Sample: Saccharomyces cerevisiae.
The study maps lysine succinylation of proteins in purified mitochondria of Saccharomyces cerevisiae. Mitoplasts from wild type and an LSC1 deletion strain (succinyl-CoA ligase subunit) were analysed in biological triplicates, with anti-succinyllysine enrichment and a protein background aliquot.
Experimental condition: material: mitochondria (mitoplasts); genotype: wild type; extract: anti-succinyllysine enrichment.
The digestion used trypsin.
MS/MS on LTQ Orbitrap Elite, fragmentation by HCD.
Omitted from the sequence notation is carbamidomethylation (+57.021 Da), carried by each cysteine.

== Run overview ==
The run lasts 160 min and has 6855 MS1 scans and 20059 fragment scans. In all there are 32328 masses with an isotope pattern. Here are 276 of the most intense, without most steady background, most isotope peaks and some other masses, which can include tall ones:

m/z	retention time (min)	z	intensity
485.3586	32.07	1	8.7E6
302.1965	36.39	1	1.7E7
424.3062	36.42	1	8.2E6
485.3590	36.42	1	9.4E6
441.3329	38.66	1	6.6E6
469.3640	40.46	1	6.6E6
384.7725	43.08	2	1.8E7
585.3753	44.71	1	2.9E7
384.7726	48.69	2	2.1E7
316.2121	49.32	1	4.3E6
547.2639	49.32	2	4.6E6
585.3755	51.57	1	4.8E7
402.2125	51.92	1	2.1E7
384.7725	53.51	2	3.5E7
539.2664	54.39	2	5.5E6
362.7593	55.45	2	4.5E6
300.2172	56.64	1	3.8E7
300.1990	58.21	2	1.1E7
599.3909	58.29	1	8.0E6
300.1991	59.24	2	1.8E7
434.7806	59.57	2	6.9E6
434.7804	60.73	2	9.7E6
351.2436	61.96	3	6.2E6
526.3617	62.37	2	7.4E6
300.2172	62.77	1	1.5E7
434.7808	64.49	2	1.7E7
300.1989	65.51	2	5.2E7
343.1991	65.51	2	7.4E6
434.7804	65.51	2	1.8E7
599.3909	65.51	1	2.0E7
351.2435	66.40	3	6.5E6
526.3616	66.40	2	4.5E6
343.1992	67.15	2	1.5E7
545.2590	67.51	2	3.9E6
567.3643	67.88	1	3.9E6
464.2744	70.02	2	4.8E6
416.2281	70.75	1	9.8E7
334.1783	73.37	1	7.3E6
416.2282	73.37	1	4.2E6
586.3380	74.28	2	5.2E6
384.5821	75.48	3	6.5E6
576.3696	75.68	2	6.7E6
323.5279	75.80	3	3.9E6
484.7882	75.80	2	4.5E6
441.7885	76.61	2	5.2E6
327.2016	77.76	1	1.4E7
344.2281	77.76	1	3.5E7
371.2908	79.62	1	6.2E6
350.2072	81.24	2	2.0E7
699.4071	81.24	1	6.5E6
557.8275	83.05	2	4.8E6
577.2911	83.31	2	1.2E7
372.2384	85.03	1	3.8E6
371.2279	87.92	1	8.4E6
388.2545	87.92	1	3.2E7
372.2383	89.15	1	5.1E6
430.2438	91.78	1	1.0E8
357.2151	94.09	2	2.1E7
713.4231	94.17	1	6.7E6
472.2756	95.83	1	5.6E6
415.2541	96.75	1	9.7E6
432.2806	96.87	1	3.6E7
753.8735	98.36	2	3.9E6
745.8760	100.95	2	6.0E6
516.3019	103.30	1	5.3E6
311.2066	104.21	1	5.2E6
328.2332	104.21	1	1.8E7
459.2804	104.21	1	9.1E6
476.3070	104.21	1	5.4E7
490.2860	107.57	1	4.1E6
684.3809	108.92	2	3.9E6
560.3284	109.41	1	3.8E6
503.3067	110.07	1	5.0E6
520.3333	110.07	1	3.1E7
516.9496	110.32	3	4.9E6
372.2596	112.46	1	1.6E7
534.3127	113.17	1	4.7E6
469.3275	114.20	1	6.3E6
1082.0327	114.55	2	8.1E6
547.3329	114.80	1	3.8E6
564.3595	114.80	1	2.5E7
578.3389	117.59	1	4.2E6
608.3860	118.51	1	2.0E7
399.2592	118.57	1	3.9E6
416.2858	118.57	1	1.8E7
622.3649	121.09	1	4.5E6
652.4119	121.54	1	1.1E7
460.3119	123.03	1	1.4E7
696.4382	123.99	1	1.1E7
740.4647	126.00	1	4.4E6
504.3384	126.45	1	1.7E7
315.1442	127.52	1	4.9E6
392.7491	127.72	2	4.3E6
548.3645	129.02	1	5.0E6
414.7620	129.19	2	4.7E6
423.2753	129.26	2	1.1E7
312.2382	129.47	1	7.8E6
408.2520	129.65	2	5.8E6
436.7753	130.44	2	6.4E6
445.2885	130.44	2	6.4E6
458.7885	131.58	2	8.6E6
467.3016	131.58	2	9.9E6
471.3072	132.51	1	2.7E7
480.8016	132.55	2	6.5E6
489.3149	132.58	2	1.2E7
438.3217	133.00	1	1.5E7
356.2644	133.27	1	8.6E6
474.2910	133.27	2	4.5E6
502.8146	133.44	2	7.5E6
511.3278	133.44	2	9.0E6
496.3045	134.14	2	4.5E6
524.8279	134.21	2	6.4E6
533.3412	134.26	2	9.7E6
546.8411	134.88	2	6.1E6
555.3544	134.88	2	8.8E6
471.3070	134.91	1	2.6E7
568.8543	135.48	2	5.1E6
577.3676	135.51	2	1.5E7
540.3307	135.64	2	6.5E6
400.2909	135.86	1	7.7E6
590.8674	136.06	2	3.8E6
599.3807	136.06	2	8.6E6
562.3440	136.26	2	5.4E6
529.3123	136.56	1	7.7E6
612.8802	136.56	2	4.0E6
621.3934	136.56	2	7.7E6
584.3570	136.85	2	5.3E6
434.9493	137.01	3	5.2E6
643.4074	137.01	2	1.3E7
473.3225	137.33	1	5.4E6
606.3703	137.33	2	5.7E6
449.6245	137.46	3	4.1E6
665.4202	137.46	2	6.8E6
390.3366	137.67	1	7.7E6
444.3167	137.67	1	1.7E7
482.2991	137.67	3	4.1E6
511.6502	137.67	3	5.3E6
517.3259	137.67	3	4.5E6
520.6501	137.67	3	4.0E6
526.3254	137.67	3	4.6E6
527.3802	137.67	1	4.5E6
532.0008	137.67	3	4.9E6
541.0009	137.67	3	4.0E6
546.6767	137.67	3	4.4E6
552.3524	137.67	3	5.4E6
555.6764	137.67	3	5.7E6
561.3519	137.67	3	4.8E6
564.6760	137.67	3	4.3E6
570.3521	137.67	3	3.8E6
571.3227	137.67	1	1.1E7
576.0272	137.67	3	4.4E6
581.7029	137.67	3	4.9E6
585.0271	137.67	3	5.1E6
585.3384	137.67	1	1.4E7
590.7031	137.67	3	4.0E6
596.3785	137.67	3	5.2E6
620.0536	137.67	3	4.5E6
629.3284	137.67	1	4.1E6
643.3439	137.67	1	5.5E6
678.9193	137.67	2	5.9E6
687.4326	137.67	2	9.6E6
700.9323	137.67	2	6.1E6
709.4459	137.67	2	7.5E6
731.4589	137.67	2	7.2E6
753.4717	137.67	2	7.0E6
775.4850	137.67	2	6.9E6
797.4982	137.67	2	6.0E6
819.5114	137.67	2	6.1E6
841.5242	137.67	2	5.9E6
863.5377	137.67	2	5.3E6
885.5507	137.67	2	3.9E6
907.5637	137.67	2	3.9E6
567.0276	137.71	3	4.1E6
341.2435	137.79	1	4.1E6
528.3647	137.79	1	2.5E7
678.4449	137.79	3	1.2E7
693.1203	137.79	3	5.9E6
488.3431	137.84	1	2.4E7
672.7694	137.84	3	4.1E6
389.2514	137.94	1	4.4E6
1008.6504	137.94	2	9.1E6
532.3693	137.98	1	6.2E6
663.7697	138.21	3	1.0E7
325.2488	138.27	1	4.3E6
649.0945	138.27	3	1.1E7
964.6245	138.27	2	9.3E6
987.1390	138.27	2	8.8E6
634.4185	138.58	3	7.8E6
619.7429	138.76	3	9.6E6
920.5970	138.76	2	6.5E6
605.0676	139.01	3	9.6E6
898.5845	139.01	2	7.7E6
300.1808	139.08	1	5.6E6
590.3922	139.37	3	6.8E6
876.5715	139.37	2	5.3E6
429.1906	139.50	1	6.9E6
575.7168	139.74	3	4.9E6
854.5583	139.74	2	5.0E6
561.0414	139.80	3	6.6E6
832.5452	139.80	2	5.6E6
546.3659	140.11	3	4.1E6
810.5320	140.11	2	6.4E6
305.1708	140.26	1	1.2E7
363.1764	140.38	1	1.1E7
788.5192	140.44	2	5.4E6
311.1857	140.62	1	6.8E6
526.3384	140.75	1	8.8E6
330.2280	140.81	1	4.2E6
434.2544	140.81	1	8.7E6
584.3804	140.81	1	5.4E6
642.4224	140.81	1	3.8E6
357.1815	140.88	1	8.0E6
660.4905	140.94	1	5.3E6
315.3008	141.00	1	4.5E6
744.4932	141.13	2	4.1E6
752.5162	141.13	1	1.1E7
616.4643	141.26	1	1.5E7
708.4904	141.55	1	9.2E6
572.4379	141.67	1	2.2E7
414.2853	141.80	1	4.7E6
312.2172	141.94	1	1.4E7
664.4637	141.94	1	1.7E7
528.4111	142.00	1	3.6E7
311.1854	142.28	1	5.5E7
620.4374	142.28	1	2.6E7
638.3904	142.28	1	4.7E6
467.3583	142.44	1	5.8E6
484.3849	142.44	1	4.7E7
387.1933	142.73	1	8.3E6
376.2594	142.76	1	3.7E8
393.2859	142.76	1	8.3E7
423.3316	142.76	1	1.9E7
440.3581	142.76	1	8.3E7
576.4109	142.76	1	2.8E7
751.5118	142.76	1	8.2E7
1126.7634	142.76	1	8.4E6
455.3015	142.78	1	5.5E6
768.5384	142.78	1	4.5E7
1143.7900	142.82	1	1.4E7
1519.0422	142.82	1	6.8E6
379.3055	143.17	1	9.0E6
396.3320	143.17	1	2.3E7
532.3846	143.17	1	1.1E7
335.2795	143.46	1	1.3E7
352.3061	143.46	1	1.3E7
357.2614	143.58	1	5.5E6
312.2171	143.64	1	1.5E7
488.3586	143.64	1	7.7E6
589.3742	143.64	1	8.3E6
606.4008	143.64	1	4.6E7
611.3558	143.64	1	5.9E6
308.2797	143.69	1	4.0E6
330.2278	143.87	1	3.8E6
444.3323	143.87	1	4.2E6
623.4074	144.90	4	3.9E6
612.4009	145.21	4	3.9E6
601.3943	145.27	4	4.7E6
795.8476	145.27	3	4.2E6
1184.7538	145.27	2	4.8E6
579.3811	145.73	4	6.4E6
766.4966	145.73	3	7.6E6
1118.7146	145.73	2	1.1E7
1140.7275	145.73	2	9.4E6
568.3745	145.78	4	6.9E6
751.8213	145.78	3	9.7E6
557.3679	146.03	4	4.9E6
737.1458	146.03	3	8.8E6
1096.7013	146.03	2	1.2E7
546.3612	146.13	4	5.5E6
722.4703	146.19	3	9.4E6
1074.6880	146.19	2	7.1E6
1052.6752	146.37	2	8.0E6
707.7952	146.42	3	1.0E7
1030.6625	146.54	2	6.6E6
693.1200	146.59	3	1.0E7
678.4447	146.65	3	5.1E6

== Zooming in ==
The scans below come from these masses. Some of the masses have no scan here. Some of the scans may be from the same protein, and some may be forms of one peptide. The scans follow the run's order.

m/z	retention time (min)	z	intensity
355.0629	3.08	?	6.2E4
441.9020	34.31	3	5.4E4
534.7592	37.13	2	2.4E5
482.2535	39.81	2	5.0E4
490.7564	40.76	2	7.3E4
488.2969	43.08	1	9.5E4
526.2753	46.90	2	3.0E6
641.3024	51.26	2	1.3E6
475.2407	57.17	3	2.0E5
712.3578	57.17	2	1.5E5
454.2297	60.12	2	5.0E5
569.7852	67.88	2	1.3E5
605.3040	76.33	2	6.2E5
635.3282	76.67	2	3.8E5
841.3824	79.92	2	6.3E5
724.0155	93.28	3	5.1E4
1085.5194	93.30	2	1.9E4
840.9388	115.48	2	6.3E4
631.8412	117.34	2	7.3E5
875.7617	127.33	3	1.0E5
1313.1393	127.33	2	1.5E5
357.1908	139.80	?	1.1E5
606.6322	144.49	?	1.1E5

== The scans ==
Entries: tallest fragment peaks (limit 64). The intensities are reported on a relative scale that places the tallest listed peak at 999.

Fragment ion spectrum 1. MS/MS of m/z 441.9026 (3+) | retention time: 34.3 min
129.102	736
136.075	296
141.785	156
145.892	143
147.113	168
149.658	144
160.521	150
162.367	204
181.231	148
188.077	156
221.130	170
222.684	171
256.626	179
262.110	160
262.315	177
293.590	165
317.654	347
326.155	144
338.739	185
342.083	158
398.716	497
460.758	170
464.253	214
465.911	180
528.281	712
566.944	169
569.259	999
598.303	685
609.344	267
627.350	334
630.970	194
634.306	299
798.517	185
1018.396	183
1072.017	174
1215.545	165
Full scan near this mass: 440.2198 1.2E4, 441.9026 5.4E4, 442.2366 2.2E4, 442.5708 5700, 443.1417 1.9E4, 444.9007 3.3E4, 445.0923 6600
Assignment: LREEVKGDYSK [0.99]
Source protein: Citrate synthase, mitochondrial (CIT1, P00890)
Ion assignments:
147.113	y1
256.626	y4++
569.259	y5
398.716	y7++
528.281	b4
627.350	b5
464.253	b8++
129.102	y1-H2O
609.344	b5-H2O
136.075	immonium Y

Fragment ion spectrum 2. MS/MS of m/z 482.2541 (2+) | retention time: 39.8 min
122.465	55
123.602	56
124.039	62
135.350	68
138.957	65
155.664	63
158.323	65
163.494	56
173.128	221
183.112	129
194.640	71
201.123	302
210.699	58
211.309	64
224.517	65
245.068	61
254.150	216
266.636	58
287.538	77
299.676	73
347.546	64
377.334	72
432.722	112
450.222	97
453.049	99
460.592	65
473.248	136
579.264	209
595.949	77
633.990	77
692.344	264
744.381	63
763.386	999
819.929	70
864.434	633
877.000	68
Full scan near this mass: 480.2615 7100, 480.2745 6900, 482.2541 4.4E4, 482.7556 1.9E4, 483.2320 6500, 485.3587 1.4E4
Assignment: VTALESESK [0.99]
Source protein: Citrate synthase, mitochondrial (CIT1, P00890) (or a close relative)
Ion assignments:
450.222	y4
579.264	y5
692.344	y6
763.386	y7
864.434	y8
432.722	y8++
201.123	b2
183.112	b2-H2O
254.150	b3-H2O
173.128	a2
473.248	p-H2O++

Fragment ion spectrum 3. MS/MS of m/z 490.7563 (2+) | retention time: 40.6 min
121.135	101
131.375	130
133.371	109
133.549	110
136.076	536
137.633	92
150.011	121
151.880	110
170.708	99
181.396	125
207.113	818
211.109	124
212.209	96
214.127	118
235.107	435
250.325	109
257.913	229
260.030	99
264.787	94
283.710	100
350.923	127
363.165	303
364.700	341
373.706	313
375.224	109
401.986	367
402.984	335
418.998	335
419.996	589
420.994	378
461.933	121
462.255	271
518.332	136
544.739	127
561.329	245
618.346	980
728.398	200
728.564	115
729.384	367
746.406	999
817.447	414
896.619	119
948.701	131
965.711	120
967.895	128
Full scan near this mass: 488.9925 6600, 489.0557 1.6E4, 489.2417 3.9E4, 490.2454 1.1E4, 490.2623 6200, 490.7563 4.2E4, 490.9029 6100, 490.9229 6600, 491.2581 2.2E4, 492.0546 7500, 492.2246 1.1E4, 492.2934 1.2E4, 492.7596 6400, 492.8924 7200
Assignment: YAQGVSKK(+100.02) [0.65] or YAQGVSK(+100.02)K [0.20]
The peaks do not settle the modification site.
Source protein: Citrate synthase, mitochondrial (CIT1, P00890)
Ion assignments (best match):
375.224	y2
462.255	y3
561.329	y4
618.346	y5
746.406	y6
373.706	y6++
817.447	y7
235.107	b2
363.165	b3
728.398	y6-H2O
729.384	y6-NH3
364.700	y6-H2O++
207.113	a2
136.076	immonium Y

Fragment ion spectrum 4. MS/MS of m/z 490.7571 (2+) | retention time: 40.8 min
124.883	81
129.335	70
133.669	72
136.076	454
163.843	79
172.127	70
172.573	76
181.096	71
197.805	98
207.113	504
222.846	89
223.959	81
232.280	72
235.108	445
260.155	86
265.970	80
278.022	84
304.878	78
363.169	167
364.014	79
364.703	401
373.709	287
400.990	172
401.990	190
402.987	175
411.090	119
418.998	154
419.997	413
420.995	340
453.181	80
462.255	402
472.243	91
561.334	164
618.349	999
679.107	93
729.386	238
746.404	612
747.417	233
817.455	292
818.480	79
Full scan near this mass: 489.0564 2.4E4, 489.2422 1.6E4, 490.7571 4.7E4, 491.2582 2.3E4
Assignment: YAQGVSKK(+100.02) [0.70] or YAQGVSK(+100.02)K [0.20]
The peaks do not settle the modification site.
Source protein: Citrate synthase, mitochondrial (CIT1, P00890)
Ion assignments (best match):
462.255	y3
561.334	y4
618.349	y5
746.404	y6
373.709	y6++
817.455	y7
235.108	b2
363.169	b3
729.386	y6-NH3
364.703	y6-H2O++
207.113	a2
136.076	immonium Y

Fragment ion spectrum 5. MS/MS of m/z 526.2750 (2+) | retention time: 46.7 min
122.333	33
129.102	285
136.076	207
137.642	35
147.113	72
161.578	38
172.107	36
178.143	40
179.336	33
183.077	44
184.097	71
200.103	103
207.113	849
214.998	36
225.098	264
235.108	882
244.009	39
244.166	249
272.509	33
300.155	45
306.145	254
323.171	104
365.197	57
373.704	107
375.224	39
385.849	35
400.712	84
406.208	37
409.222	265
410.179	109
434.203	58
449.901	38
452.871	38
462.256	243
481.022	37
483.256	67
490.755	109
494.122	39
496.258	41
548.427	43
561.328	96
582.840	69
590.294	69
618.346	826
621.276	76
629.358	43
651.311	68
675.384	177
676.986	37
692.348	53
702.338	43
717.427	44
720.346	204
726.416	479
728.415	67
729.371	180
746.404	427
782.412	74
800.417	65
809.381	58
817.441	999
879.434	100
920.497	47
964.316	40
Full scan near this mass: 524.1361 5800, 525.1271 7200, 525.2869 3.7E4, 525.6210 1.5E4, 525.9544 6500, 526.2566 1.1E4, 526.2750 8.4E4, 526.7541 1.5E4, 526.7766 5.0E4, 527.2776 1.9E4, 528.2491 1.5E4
Assignment: AYAQGVSK(+100.02)K [0.98]
Source protein: Citrate synthase, mitochondrial (CIT1, P00890)
Ion assignments:
147.113	y1
375.224	y2
462.256	y3
561.328	y4
618.346	y5
746.404	y6
373.704	y6++
817.441	y7
409.222	y7++
490.755	y8++
235.108	b2
306.145	b3
434.203	b4
590.294	b6
129.102	y1-H2O
729.371	y6-NH3
800.417	y7-NH3
400.712	y7-NH3++
207.113	a2
406.208	a4
172.107	internal-AQ-CO
200.103	internal-AQ
136.076	immonium Y
Looks chimeric with: SHGGAPNVKPGQSLPK (3+), giving b2 225.098, y2 244.166, b5 410.179, b7 621.276, y6 629.358, b8 720.346, y7 726.416

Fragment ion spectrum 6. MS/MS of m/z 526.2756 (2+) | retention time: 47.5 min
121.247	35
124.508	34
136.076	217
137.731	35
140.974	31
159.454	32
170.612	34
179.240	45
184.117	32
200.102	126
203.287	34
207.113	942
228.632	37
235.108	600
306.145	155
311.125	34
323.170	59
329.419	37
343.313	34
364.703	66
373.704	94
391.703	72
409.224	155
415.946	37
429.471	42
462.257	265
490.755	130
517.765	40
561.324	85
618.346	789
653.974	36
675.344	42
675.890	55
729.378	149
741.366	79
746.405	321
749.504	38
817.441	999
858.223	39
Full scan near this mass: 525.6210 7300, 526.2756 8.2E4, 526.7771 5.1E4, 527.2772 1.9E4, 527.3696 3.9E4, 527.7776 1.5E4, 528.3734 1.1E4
The same precursor as scan 5. A modification may sit on another residue here, which would move the fragments between the two sites. Shared peaks include scan 5's y3, y4, y5, y6, y6++, y7, y7++ and y8++.
Assignment: AYAQGVSKK(+100.02) [0.85] or AYAQGVSK(+100.02)K [0.15]
The peaks do not settle the modification site.
Source protein: Citrate synthase, mitochondrial (CIT1, P00890)
Ion assignments (best match):
462.257	y3
561.324	y4
618.346	y5
746.405	y6
373.704	y6++
817.441	y7
409.224	y7++
490.755	y8++
235.108	b2
306.145	b3
729.378	y6-NH3
364.703	y6-H2O++
207.113	a2
517.765	p-NH3++
200.102	internal-AQ
136.076	immonium Y

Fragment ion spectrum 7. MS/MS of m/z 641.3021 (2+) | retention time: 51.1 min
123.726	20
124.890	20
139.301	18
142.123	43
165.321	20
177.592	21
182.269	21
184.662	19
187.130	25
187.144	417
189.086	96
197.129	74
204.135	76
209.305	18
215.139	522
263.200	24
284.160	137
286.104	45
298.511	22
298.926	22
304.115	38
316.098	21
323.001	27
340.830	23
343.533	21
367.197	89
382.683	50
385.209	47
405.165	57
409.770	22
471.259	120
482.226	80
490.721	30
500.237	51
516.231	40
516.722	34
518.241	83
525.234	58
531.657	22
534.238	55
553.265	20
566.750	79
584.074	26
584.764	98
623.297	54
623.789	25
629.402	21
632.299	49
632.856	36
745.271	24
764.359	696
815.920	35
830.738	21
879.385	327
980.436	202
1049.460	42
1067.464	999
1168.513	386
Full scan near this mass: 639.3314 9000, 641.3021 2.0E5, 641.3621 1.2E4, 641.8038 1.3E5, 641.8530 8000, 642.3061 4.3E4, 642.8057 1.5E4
Assignment: ITSTDPNADYGK [0.99]
Source protein: Citrate synthase, mitochondrial (CIT1, P00890)
Ion assignments:
204.135	y2
367.197	y3
482.226	y4
553.265	y5
764.359	y7
382.683	y7++
879.385	y8
980.436	y9
490.721	y9++
1067.464	y10
534.238	y10++
1168.513	y11
584.764	y11++
215.139	b2
518.241	b5
1049.460	y10-H2O
525.234	y10-H2O++
197.129	b2-H2O
284.160	b3-H2O
385.209	b4-H2O
500.237	b5-H2O
187.144	a2
632.299	p-H2O++
189.086	internal-TS
286.104	internal-STD-H2O
304.115	internal-STD
405.165	internal-TSTD

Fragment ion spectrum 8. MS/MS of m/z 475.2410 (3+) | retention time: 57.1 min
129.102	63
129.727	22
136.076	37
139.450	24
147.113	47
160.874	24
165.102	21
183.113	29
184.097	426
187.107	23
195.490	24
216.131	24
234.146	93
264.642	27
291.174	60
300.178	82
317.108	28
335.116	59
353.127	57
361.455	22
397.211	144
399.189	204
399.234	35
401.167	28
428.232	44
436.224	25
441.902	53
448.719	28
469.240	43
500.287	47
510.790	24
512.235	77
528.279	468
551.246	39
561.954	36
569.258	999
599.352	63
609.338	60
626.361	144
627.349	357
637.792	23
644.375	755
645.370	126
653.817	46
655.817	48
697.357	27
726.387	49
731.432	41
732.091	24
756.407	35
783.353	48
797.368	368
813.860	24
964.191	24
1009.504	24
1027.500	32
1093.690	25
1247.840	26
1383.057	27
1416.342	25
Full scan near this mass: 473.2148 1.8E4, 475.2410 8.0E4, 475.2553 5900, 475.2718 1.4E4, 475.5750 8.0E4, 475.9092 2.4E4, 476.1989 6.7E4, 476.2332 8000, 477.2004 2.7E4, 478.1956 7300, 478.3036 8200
Relative to scan 1, the neutral mass is about 100.02 Da heavier. Recurring here: scan 1's b4, b5, y1 and y5. Shifted by that mass, divided by the ion's charge: that scan's y7++ to 448.719.
Assignment: LREEVK(+100.02)GDYSK [0.99]
Source protein: Citrate synthase, mitochondrial (CIT1, P00890)
Ion assignments:
147.113	y1
234.146	y2
397.211	y3
512.235	y4
569.258	y5
797.368	y6
399.189	y6++
448.719	y7++
655.817	y10++
399.234	b3
528.279	b4
264.642	b4++
627.349	b5
428.232	b6++
1027.500	b8
129.102	y1-H2O
216.131	y2-H2O
551.246	y5-H2O
609.338	b5-H2O
1009.504	b8-H2O
599.352	a5
469.240	p-H2O+++
401.167	internal-K(+100.02)GD
136.076	immonium Y

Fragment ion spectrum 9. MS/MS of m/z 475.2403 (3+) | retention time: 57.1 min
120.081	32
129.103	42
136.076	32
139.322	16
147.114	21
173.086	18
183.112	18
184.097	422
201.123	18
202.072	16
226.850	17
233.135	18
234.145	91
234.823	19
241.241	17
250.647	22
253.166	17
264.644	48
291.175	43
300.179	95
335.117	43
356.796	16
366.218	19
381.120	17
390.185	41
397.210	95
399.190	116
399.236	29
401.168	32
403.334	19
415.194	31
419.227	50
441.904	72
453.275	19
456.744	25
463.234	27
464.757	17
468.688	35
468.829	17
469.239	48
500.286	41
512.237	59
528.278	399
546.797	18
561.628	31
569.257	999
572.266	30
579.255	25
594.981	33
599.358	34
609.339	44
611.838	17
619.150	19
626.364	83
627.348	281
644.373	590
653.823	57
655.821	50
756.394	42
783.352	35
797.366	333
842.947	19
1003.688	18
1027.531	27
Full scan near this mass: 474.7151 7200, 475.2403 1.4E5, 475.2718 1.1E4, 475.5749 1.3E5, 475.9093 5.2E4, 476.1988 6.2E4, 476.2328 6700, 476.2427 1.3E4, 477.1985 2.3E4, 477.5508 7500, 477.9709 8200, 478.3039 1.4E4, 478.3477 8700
The same precursor as scan 8 and at about the same time. Shared peaks include scan 8's y1, y2, y3, y4, y5, y6, y6++ and y10++.
Assignment: LREEVK(+100.02)GDYSK [0.99]
Source protein: Citrate synthase, mitochondrial (CIT1, P00890)
Ion assignments:
147.114	y1
234.145	y2
397.210	y3
512.237	y4
569.257	y5
797.366	y6
399.190	y6++
655.821	y10++
399.236	b3
528.278	b4
264.644	b4++
627.348	b5
456.744	b7++
129.103	y1-H2O
390.185	y6-H2O++
253.166	b2-NH3
609.339	b5-H2O
419.227	b6-H2O++
500.286	a4
599.358	a5
469.239	p-H2O+++
401.168	internal-K(+100.02)GD
415.194	internal-REE
136.076	immonium Y

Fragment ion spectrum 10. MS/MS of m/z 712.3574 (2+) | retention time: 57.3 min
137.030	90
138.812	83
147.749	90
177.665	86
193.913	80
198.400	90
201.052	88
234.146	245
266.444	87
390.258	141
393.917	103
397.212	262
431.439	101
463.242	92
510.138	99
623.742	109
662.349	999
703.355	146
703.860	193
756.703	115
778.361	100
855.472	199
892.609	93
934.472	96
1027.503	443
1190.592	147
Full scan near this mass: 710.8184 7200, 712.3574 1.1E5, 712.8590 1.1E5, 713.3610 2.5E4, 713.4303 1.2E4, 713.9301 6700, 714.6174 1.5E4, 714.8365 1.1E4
Same neutral mass as scan 8, at another charge and at about the same time. Shared peaks include scan 8's b8, y2 and y3.
Assignment: LREEVK(+100.02)GDYSK [0.90]
Source protein: Citrate synthase, mitochondrial (CIT1, P00890)
Ion assignments:
234.146	y2
397.212	y3
855.472	b6
1027.503	b8
1190.592	b9
703.355	p-H2O++
703.860	p-NH3++

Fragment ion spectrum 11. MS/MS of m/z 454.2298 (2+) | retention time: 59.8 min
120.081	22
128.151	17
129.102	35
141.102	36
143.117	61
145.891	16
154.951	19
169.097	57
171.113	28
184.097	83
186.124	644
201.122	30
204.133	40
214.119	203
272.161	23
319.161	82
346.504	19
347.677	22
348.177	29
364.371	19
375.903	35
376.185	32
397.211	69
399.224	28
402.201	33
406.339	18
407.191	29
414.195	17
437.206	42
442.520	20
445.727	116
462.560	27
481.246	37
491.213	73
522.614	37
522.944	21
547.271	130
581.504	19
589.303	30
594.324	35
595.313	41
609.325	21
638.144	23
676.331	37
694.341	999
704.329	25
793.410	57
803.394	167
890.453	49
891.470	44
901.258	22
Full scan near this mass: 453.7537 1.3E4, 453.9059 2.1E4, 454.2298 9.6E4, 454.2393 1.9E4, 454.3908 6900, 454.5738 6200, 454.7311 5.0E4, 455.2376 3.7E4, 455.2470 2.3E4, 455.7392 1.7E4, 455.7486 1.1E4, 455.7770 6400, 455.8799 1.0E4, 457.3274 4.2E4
Assignment: NVFK(+100.02)DGK [0.99]
Source protein: Citrate synthase, mitochondrial (CIT1, P00890) (or a close relative)
Ion assignments:
204.133	y2
319.161	y3
547.271	y4
694.341	y5
347.677	y5++
793.410	y6
397.211	y6++
214.119	b2
589.303	b4
704.329	b5
129.102	y1-H2O
676.331	y5-H2O
186.124	a2
376.185	internal-FK(+100.02)
491.213	internal-FK(+100.02)D
120.081	immonium F

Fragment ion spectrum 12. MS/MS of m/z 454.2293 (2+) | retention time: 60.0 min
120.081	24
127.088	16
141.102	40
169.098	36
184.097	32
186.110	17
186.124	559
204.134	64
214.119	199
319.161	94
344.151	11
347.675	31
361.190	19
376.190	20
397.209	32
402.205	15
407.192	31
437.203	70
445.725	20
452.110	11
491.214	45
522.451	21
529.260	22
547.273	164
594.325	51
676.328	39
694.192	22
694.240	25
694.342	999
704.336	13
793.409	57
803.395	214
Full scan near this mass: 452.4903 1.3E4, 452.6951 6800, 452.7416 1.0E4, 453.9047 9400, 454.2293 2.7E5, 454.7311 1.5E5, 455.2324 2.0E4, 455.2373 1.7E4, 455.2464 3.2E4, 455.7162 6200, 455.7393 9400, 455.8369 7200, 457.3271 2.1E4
The same precursor as scan 11 and at about the same time. Recurring here: scan 11's b2, y2, y3, y4, y5, y5++, y6 and y6++.
Assignment: NVFK(+100.02)DGK [0.99]
Source protein: Citrate synthase, mitochondrial (CIT1, P00890) (or a close relative)
Ion assignments:
204.134	y2
319.161	y3
547.273	y4
694.342	y5
347.675	y5++
793.409	y6
397.209	y6++
214.119	b2
361.190	b3
529.260	y4-H2O
676.328	y5-H2O
344.151	b5-NH3++
186.124	a2
376.190	internal-FK(+100.02)
491.214	internal-FK(+100.02)D
120.081	immonium F

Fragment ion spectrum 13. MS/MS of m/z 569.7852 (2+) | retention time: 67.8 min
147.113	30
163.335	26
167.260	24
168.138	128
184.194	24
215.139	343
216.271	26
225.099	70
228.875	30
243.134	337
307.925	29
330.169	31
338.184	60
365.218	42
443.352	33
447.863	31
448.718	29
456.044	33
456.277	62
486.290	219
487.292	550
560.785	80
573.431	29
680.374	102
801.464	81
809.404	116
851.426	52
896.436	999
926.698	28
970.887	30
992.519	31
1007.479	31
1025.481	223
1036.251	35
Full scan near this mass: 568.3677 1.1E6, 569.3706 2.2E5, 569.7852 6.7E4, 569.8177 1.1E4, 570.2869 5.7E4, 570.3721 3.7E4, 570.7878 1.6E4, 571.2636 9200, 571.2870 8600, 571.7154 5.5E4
Assignment: LESESK(+100.02)FAK [0.90]
Source protein: Citrate synthase, mitochondrial (CIT1, P00890) (or a close relative)
Ion assignments:
147.113	y1
365.218	y3
809.404	y6
896.436	y7
448.718	y7++
1025.481	y8
243.134	b2
330.169	b3
1007.479	y8-H2O
215.139	a2
560.785	p-H2O++

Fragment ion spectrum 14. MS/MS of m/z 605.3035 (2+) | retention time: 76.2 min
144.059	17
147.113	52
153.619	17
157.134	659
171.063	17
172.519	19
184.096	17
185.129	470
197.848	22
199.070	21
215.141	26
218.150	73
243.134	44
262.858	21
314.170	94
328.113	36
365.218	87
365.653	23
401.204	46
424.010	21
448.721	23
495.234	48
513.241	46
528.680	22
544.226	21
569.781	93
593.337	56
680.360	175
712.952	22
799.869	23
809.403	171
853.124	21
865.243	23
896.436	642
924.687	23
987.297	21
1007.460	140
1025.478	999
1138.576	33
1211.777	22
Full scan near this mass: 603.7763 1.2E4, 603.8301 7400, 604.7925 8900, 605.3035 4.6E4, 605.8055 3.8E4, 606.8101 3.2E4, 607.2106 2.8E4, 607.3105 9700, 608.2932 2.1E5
Relative to scan 13, the neutral mass is about 71.04 Da heavier. The peaks in common include scan 13's y1, y3, y6, y7, y7++ and y8. Shifted by that mass: that scan's b2 to 314.170 (b3 here), b3 to 401.204 (b4 here).
Assignment: ALESESK(+100.02)FAK [0.90]
Source protein: Citrate synthase, mitochondrial (CIT1, P00890) (or a close relative)
Ion assignments:
147.113	y1
218.150	y2
365.218	y3
680.360	y5
809.403	y6
896.436	y7
448.721	y7++
1025.478	y8
513.241	y8++
569.781	y9++
185.129	b2
314.170	b3
401.204	b4
1007.460	y8-H2O
157.134	a2
215.141	internal-LE-CO
243.134	internal-LE

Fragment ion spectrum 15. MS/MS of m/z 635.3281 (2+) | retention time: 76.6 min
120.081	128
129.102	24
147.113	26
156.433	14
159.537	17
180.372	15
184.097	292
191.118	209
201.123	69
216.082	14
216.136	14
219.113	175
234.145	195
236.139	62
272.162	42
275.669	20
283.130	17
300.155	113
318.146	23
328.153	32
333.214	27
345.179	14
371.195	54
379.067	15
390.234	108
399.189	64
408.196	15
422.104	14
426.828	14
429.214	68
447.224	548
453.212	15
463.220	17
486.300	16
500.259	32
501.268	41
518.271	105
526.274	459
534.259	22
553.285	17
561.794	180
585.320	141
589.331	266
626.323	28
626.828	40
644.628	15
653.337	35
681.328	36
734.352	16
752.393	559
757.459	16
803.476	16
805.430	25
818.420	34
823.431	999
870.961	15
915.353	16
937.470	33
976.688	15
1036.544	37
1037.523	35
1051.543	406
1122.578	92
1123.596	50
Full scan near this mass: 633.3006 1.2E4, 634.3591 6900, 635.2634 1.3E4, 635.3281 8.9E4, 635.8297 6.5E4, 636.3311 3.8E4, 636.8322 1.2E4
Assignment: FAK(+100.02)AYAQGVSK [0.99]
Source protein: Citrate synthase, mitochondrial (CIT1, P00890)
Ion assignments:
147.113	y1
234.145	y2
333.214	y3
390.234	y4
589.331	y6
752.393	y7
823.431	y8
1051.543	y9
526.274	y9++
1122.578	y10
561.794	y10++
219.113	b2
447.224	b3
681.328	b5
129.102	y1-H2O
216.136	y2-H2O
501.268	y5-NH3
553.285	y10-NH3++
429.214	b3-H2O
734.352	b6-H2O
191.118	a2
626.323	p-H2O++
272.162	internal-AK(+100.02)-CO
300.155	internal-AK(+100.02)
371.195	internal-AK(+100.02)A
463.220	internal-K(+100.02)AY
534.259	internal-AK(+100.02)AY
120.081	immonium F
626.828	p-H2O++ isotope

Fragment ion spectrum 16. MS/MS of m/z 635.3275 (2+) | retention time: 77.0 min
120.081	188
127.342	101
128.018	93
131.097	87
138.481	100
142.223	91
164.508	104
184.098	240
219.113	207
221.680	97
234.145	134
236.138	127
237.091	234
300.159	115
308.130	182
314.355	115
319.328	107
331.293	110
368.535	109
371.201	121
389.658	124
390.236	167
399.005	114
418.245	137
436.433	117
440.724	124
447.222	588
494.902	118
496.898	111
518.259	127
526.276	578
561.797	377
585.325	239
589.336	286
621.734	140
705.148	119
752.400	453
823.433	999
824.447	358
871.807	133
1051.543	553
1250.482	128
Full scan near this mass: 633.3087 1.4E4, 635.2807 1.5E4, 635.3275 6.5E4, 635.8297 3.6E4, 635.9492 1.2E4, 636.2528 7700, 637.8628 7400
Same precursor as scan 15 and at about the same time. The peaks in common include that scan's y2, y4, y6, y7, y8, y9, y9++ and y10++.
Assignment: FAK(+100.02)AYAQGVSK [0.99]
Source protein: Citrate synthase, mitochondrial (CIT1, P00890)
Ion assignments:
234.145	y2
390.236	y4
589.336	y6
752.400	y7
823.433	y8
1051.543	y9
526.276	y9++
561.797	y10++
219.113	b2
447.222	b3
518.259	b4
120.081	immonium F

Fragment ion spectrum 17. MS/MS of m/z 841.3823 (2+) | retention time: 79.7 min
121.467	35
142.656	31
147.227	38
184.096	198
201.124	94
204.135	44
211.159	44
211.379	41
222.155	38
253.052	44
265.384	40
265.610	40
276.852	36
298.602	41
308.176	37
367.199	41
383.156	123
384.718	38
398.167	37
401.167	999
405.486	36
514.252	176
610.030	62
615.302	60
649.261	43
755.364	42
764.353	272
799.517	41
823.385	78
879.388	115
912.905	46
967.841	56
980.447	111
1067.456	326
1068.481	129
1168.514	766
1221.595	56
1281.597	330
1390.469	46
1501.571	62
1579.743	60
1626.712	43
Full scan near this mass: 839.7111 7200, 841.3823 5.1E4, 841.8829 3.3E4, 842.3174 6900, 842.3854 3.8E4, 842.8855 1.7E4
Against scan 7, this peptide measures about 400.16 Da heavier. The peaks in common include scan 7's y2, y3, y7, y8, y9, y10 and y11. Moved by the same mass: scan 7's b2 to 615.302 (b5 here).
Assignment: DGK(+100.02)ITSTDPNADYGK [0.99]
Source protein: Citrate synthase, mitochondrial (CIT1, P00890)
Ion assignments:
204.135	y2
367.199	y3
764.353	y7
879.388	y8
980.447	y9
1067.456	y10
1168.514	y11
1281.597	y12
755.364	y13++
401.167	b3
514.252	b4
615.302	b5
383.156	b3-H2O
398.167	internal-DPNA

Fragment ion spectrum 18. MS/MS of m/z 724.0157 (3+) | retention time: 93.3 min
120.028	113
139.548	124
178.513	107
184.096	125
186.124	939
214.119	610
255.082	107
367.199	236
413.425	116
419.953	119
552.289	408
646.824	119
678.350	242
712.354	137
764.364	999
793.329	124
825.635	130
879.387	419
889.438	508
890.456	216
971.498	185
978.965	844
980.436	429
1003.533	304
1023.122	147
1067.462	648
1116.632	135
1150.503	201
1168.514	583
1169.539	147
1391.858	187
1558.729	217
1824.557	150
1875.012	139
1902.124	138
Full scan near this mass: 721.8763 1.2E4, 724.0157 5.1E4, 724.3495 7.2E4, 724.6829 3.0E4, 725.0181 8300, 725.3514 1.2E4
Compared with scan 17, this peptide measures about 488.28 Da heavier. The peaks in common include scan 17's y3, y7, y8, y9, y10 and y11. Shifted by that mass: that scan's b3 to 889.438 (b7 here).
Assignment: NVFKDGK(+100.02)ITSTDPNADYGK [0.85] or NVFK(+100.02)DGKITSTDPNADYGK [0.05]
The peaks do not settle the modification site.
Source protein: Citrate synthase, mitochondrial (CIT1, P00890)
Ion assignments (best match):
367.199	y3
764.364	y7
879.387	y8
980.436	y9
1067.462	y10
1168.514	y11
978.965	y17++
214.119	b2
889.438	b7
552.289	b9++
1150.503	y11-H2O
186.124	a2

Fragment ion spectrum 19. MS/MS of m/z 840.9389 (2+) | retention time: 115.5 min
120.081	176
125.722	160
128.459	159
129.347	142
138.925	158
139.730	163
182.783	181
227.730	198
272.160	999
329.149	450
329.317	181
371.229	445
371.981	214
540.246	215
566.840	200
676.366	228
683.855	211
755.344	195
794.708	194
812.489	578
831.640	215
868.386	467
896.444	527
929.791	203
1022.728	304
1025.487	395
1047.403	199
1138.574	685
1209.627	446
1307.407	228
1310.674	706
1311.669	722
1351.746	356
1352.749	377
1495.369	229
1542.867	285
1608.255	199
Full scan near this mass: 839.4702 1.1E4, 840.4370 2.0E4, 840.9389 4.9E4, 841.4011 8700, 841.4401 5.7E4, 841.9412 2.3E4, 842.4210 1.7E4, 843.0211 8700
Assignment: SIAVTALESESKFAK(+100.02) [0.25] or SIAVTALESESK(+100.02)FAK [0.15] or something unlisted [0.60]
The peaks do not settle the modification site.
Source protein: Citrate synthase, mitochondrial (CIT1, P00890) (or a close relative), if the peptide is right
Ion assignments (best match):
896.444	y7
1025.487	y8
1138.574	y9
1310.674	y11
272.160	b3
371.229	b4
120.081	immonium F
1311.669	y11 isotope

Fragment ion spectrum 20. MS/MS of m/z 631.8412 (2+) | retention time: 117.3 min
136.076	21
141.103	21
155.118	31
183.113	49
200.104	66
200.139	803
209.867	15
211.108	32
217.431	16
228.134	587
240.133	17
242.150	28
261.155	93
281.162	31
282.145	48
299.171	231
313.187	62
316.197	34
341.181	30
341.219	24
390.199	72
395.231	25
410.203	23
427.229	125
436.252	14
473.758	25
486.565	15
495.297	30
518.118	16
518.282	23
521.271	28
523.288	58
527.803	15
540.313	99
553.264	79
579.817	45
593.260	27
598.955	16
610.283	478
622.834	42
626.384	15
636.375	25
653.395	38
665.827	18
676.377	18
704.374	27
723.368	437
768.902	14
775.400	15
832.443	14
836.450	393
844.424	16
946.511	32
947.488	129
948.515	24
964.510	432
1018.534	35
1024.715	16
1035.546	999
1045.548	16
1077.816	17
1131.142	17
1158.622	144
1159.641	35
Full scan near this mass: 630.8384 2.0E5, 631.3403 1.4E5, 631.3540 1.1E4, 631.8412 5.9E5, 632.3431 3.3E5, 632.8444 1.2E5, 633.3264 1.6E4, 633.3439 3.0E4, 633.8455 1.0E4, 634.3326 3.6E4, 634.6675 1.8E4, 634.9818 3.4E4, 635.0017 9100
Assignment: NLAQLLGYENK [0.99]
Source protein: Citrate synthase, mitochondrial (CIT1, P00890)
Ion assignments:
261.155	y2
390.199	y3
553.264	y4
610.283	y5
723.368	y6
836.450	y7
964.510	y8
1035.546	y9
518.282	y9++
228.134	b2
299.171	b3
427.229	b4
540.313	b5
653.395	b6
593.260	y5-NH3
947.488	y8-NH3
473.758	y8-H2O++
211.108	b2-NH3
281.162	b3-H2O
282.145	b3-NH3
410.203	b4-NH3
523.288	b5-NH3
636.375	b6-NH3
200.139	a2
622.834	p-H2O++
200.104	internal-AQ
242.150	internal-QL
313.187	internal-LAQ
136.076	immonium Y

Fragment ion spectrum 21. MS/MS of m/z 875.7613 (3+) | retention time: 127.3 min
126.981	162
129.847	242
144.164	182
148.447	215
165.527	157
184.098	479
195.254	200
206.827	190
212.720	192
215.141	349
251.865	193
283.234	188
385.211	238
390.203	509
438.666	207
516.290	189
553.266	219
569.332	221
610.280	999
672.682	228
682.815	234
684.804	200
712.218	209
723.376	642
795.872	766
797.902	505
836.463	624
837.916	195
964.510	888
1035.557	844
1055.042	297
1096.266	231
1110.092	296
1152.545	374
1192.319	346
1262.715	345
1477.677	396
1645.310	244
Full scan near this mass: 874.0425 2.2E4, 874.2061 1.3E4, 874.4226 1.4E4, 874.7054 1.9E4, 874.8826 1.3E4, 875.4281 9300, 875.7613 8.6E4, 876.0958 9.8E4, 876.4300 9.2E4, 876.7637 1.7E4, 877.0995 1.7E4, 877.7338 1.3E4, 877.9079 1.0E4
Compared with scan 20, this peptide measures about 1362.59 Da heavier. Shared peaks include scan 20's y3, y4, y5, y6, y7, y8 and y9.
Assignment: ITSTDPNADYGK(+100.02)NLAQLLGYENK [0.90]
Source protein: Citrate synthase, mitochondrial (CIT1, P00890)
Ion assignments:
390.203	y3
553.266	y4
610.280	y5
723.376	y6
836.463	y7
964.510	y8
1035.557	y9
215.141	b2
1477.677	b13
795.872	b14++
385.211	b4-H2O

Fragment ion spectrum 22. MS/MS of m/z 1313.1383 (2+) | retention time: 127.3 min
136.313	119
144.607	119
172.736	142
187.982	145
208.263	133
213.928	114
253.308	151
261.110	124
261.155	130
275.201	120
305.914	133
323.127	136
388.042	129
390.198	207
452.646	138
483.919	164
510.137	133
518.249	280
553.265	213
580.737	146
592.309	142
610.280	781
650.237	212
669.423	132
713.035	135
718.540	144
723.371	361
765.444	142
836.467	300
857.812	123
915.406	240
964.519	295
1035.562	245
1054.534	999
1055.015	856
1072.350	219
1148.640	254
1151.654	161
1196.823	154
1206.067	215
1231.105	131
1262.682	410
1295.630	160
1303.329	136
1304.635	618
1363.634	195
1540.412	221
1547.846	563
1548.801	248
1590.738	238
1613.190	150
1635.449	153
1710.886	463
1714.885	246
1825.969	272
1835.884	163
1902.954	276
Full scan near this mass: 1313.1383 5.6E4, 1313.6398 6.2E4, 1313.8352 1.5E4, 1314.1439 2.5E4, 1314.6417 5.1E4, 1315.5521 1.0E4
Same neutral mass as scan 21, in a different charge state and at about the same time. Recurring here: that scan's y3, y4, y5, y6, y7, y8 and y9.
Assignment: ITSTDPNADYGK(+100.02)NLAQLLGYENK [0.99]
Source protein: Citrate synthase, mitochondrial (CIT1, P00890)
Ion assignments:
261.155	y2
390.198	y3
553.265	y4
610.280	y5
723.371	y6
836.467	y7
964.519	y8
1035.562	y9
1148.640	y10
1262.682	y11
1547.846	y13
1710.886	y14
1054.534	y18++
1206.067	y21++
518.249	b5
915.406	b9
1363.634	b12
1590.738	b14
1902.954	b17
1231.105	b22-H2O++
1304.635	p-NH3++

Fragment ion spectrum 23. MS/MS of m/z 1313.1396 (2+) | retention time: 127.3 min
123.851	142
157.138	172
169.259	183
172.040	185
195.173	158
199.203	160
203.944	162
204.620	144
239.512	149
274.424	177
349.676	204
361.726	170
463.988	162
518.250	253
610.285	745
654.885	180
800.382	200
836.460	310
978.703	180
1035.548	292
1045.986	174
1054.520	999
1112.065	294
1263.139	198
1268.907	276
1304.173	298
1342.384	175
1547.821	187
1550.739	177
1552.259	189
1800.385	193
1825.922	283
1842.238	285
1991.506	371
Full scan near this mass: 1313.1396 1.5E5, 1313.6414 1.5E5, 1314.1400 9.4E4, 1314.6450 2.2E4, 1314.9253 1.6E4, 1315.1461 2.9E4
The same neutral mass as scan 21, in a different charge state and at about the same time. The peaks in common include that scan's y5, y7 and y9.
Assignment: ITSTDPNADYGK(+100.02)NLAQLLGYENK [0.90]
Source protein: Citrate synthase, mitochondrial (CIT1, P00890)
Ion assignments:
610.285	y5
836.460	y7
1035.548	y9
1547.821	y13
1825.922	y15
1054.520	y18++
518.250	b5
800.382	b8

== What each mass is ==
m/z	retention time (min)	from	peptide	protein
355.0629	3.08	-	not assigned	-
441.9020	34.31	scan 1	LREEVKGDYSK	CIT1
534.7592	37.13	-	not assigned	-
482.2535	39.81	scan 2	VTALESESK	CIT1 (or a close relative)
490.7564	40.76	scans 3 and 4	YAQGVSKK(+100.02) (site uncertain)	CIT1
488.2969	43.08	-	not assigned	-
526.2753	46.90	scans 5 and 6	AYAQGVSK(+100.02)K	CIT1
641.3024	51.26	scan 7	ITSTDPNADYGK	CIT1
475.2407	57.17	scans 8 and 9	LREEVK(+100.02)GDYSK	CIT1
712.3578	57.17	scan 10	LREEVK(+100.02)GDYSK	CIT1
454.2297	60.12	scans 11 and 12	NVFK(+100.02)DGK	CIT1 (or a close relative)
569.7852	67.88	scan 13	LESESK(+100.02)FAK	CIT1 (or a close relative)
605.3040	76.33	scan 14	ALESESK(+100.02)FAK	CIT1 (or a close relative)
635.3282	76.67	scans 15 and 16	FAK(+100.02)AYAQGVSK	CIT1
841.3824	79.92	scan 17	DGK(+100.02)ITSTDPNADYGK	CIT1
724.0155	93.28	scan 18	NVFKDGK(+100.02)ITSTDPNADYGK (site uncertain)	CIT1
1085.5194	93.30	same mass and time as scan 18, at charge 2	NVFKDGK(+100.02)ITSTDPNADYGK (site uncertain)	CIT1
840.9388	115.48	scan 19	SIAVTALESESKFAK(+100.02) (only a guess)	CIT1 (or a close relative), if the peptide is right
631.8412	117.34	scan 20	NLAQLLGYENK	CIT1
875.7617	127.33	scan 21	ITSTDPNADYGK(+100.02)NLAQLLGYENK	CIT1
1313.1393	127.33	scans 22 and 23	ITSTDPNADYGK(+100.02)NLAQLLGYENK	CIT1
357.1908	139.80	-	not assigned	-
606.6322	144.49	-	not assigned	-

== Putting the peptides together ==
- Scans 1, 2, 3, 4, 5, 6, 7, 8, 9, 10, 11, 12, 13, 14, 15, 16, 17, 18, 20, 21, 22 and 23: 13 peptides of Citrate synthase, mitochondrial (CIT1, P00890). These scans cover residues 184-204, 231-260 and 326-336 of its 479 residues. 4 of the peptides could also come from a close relative. Scan 19 may belong here too.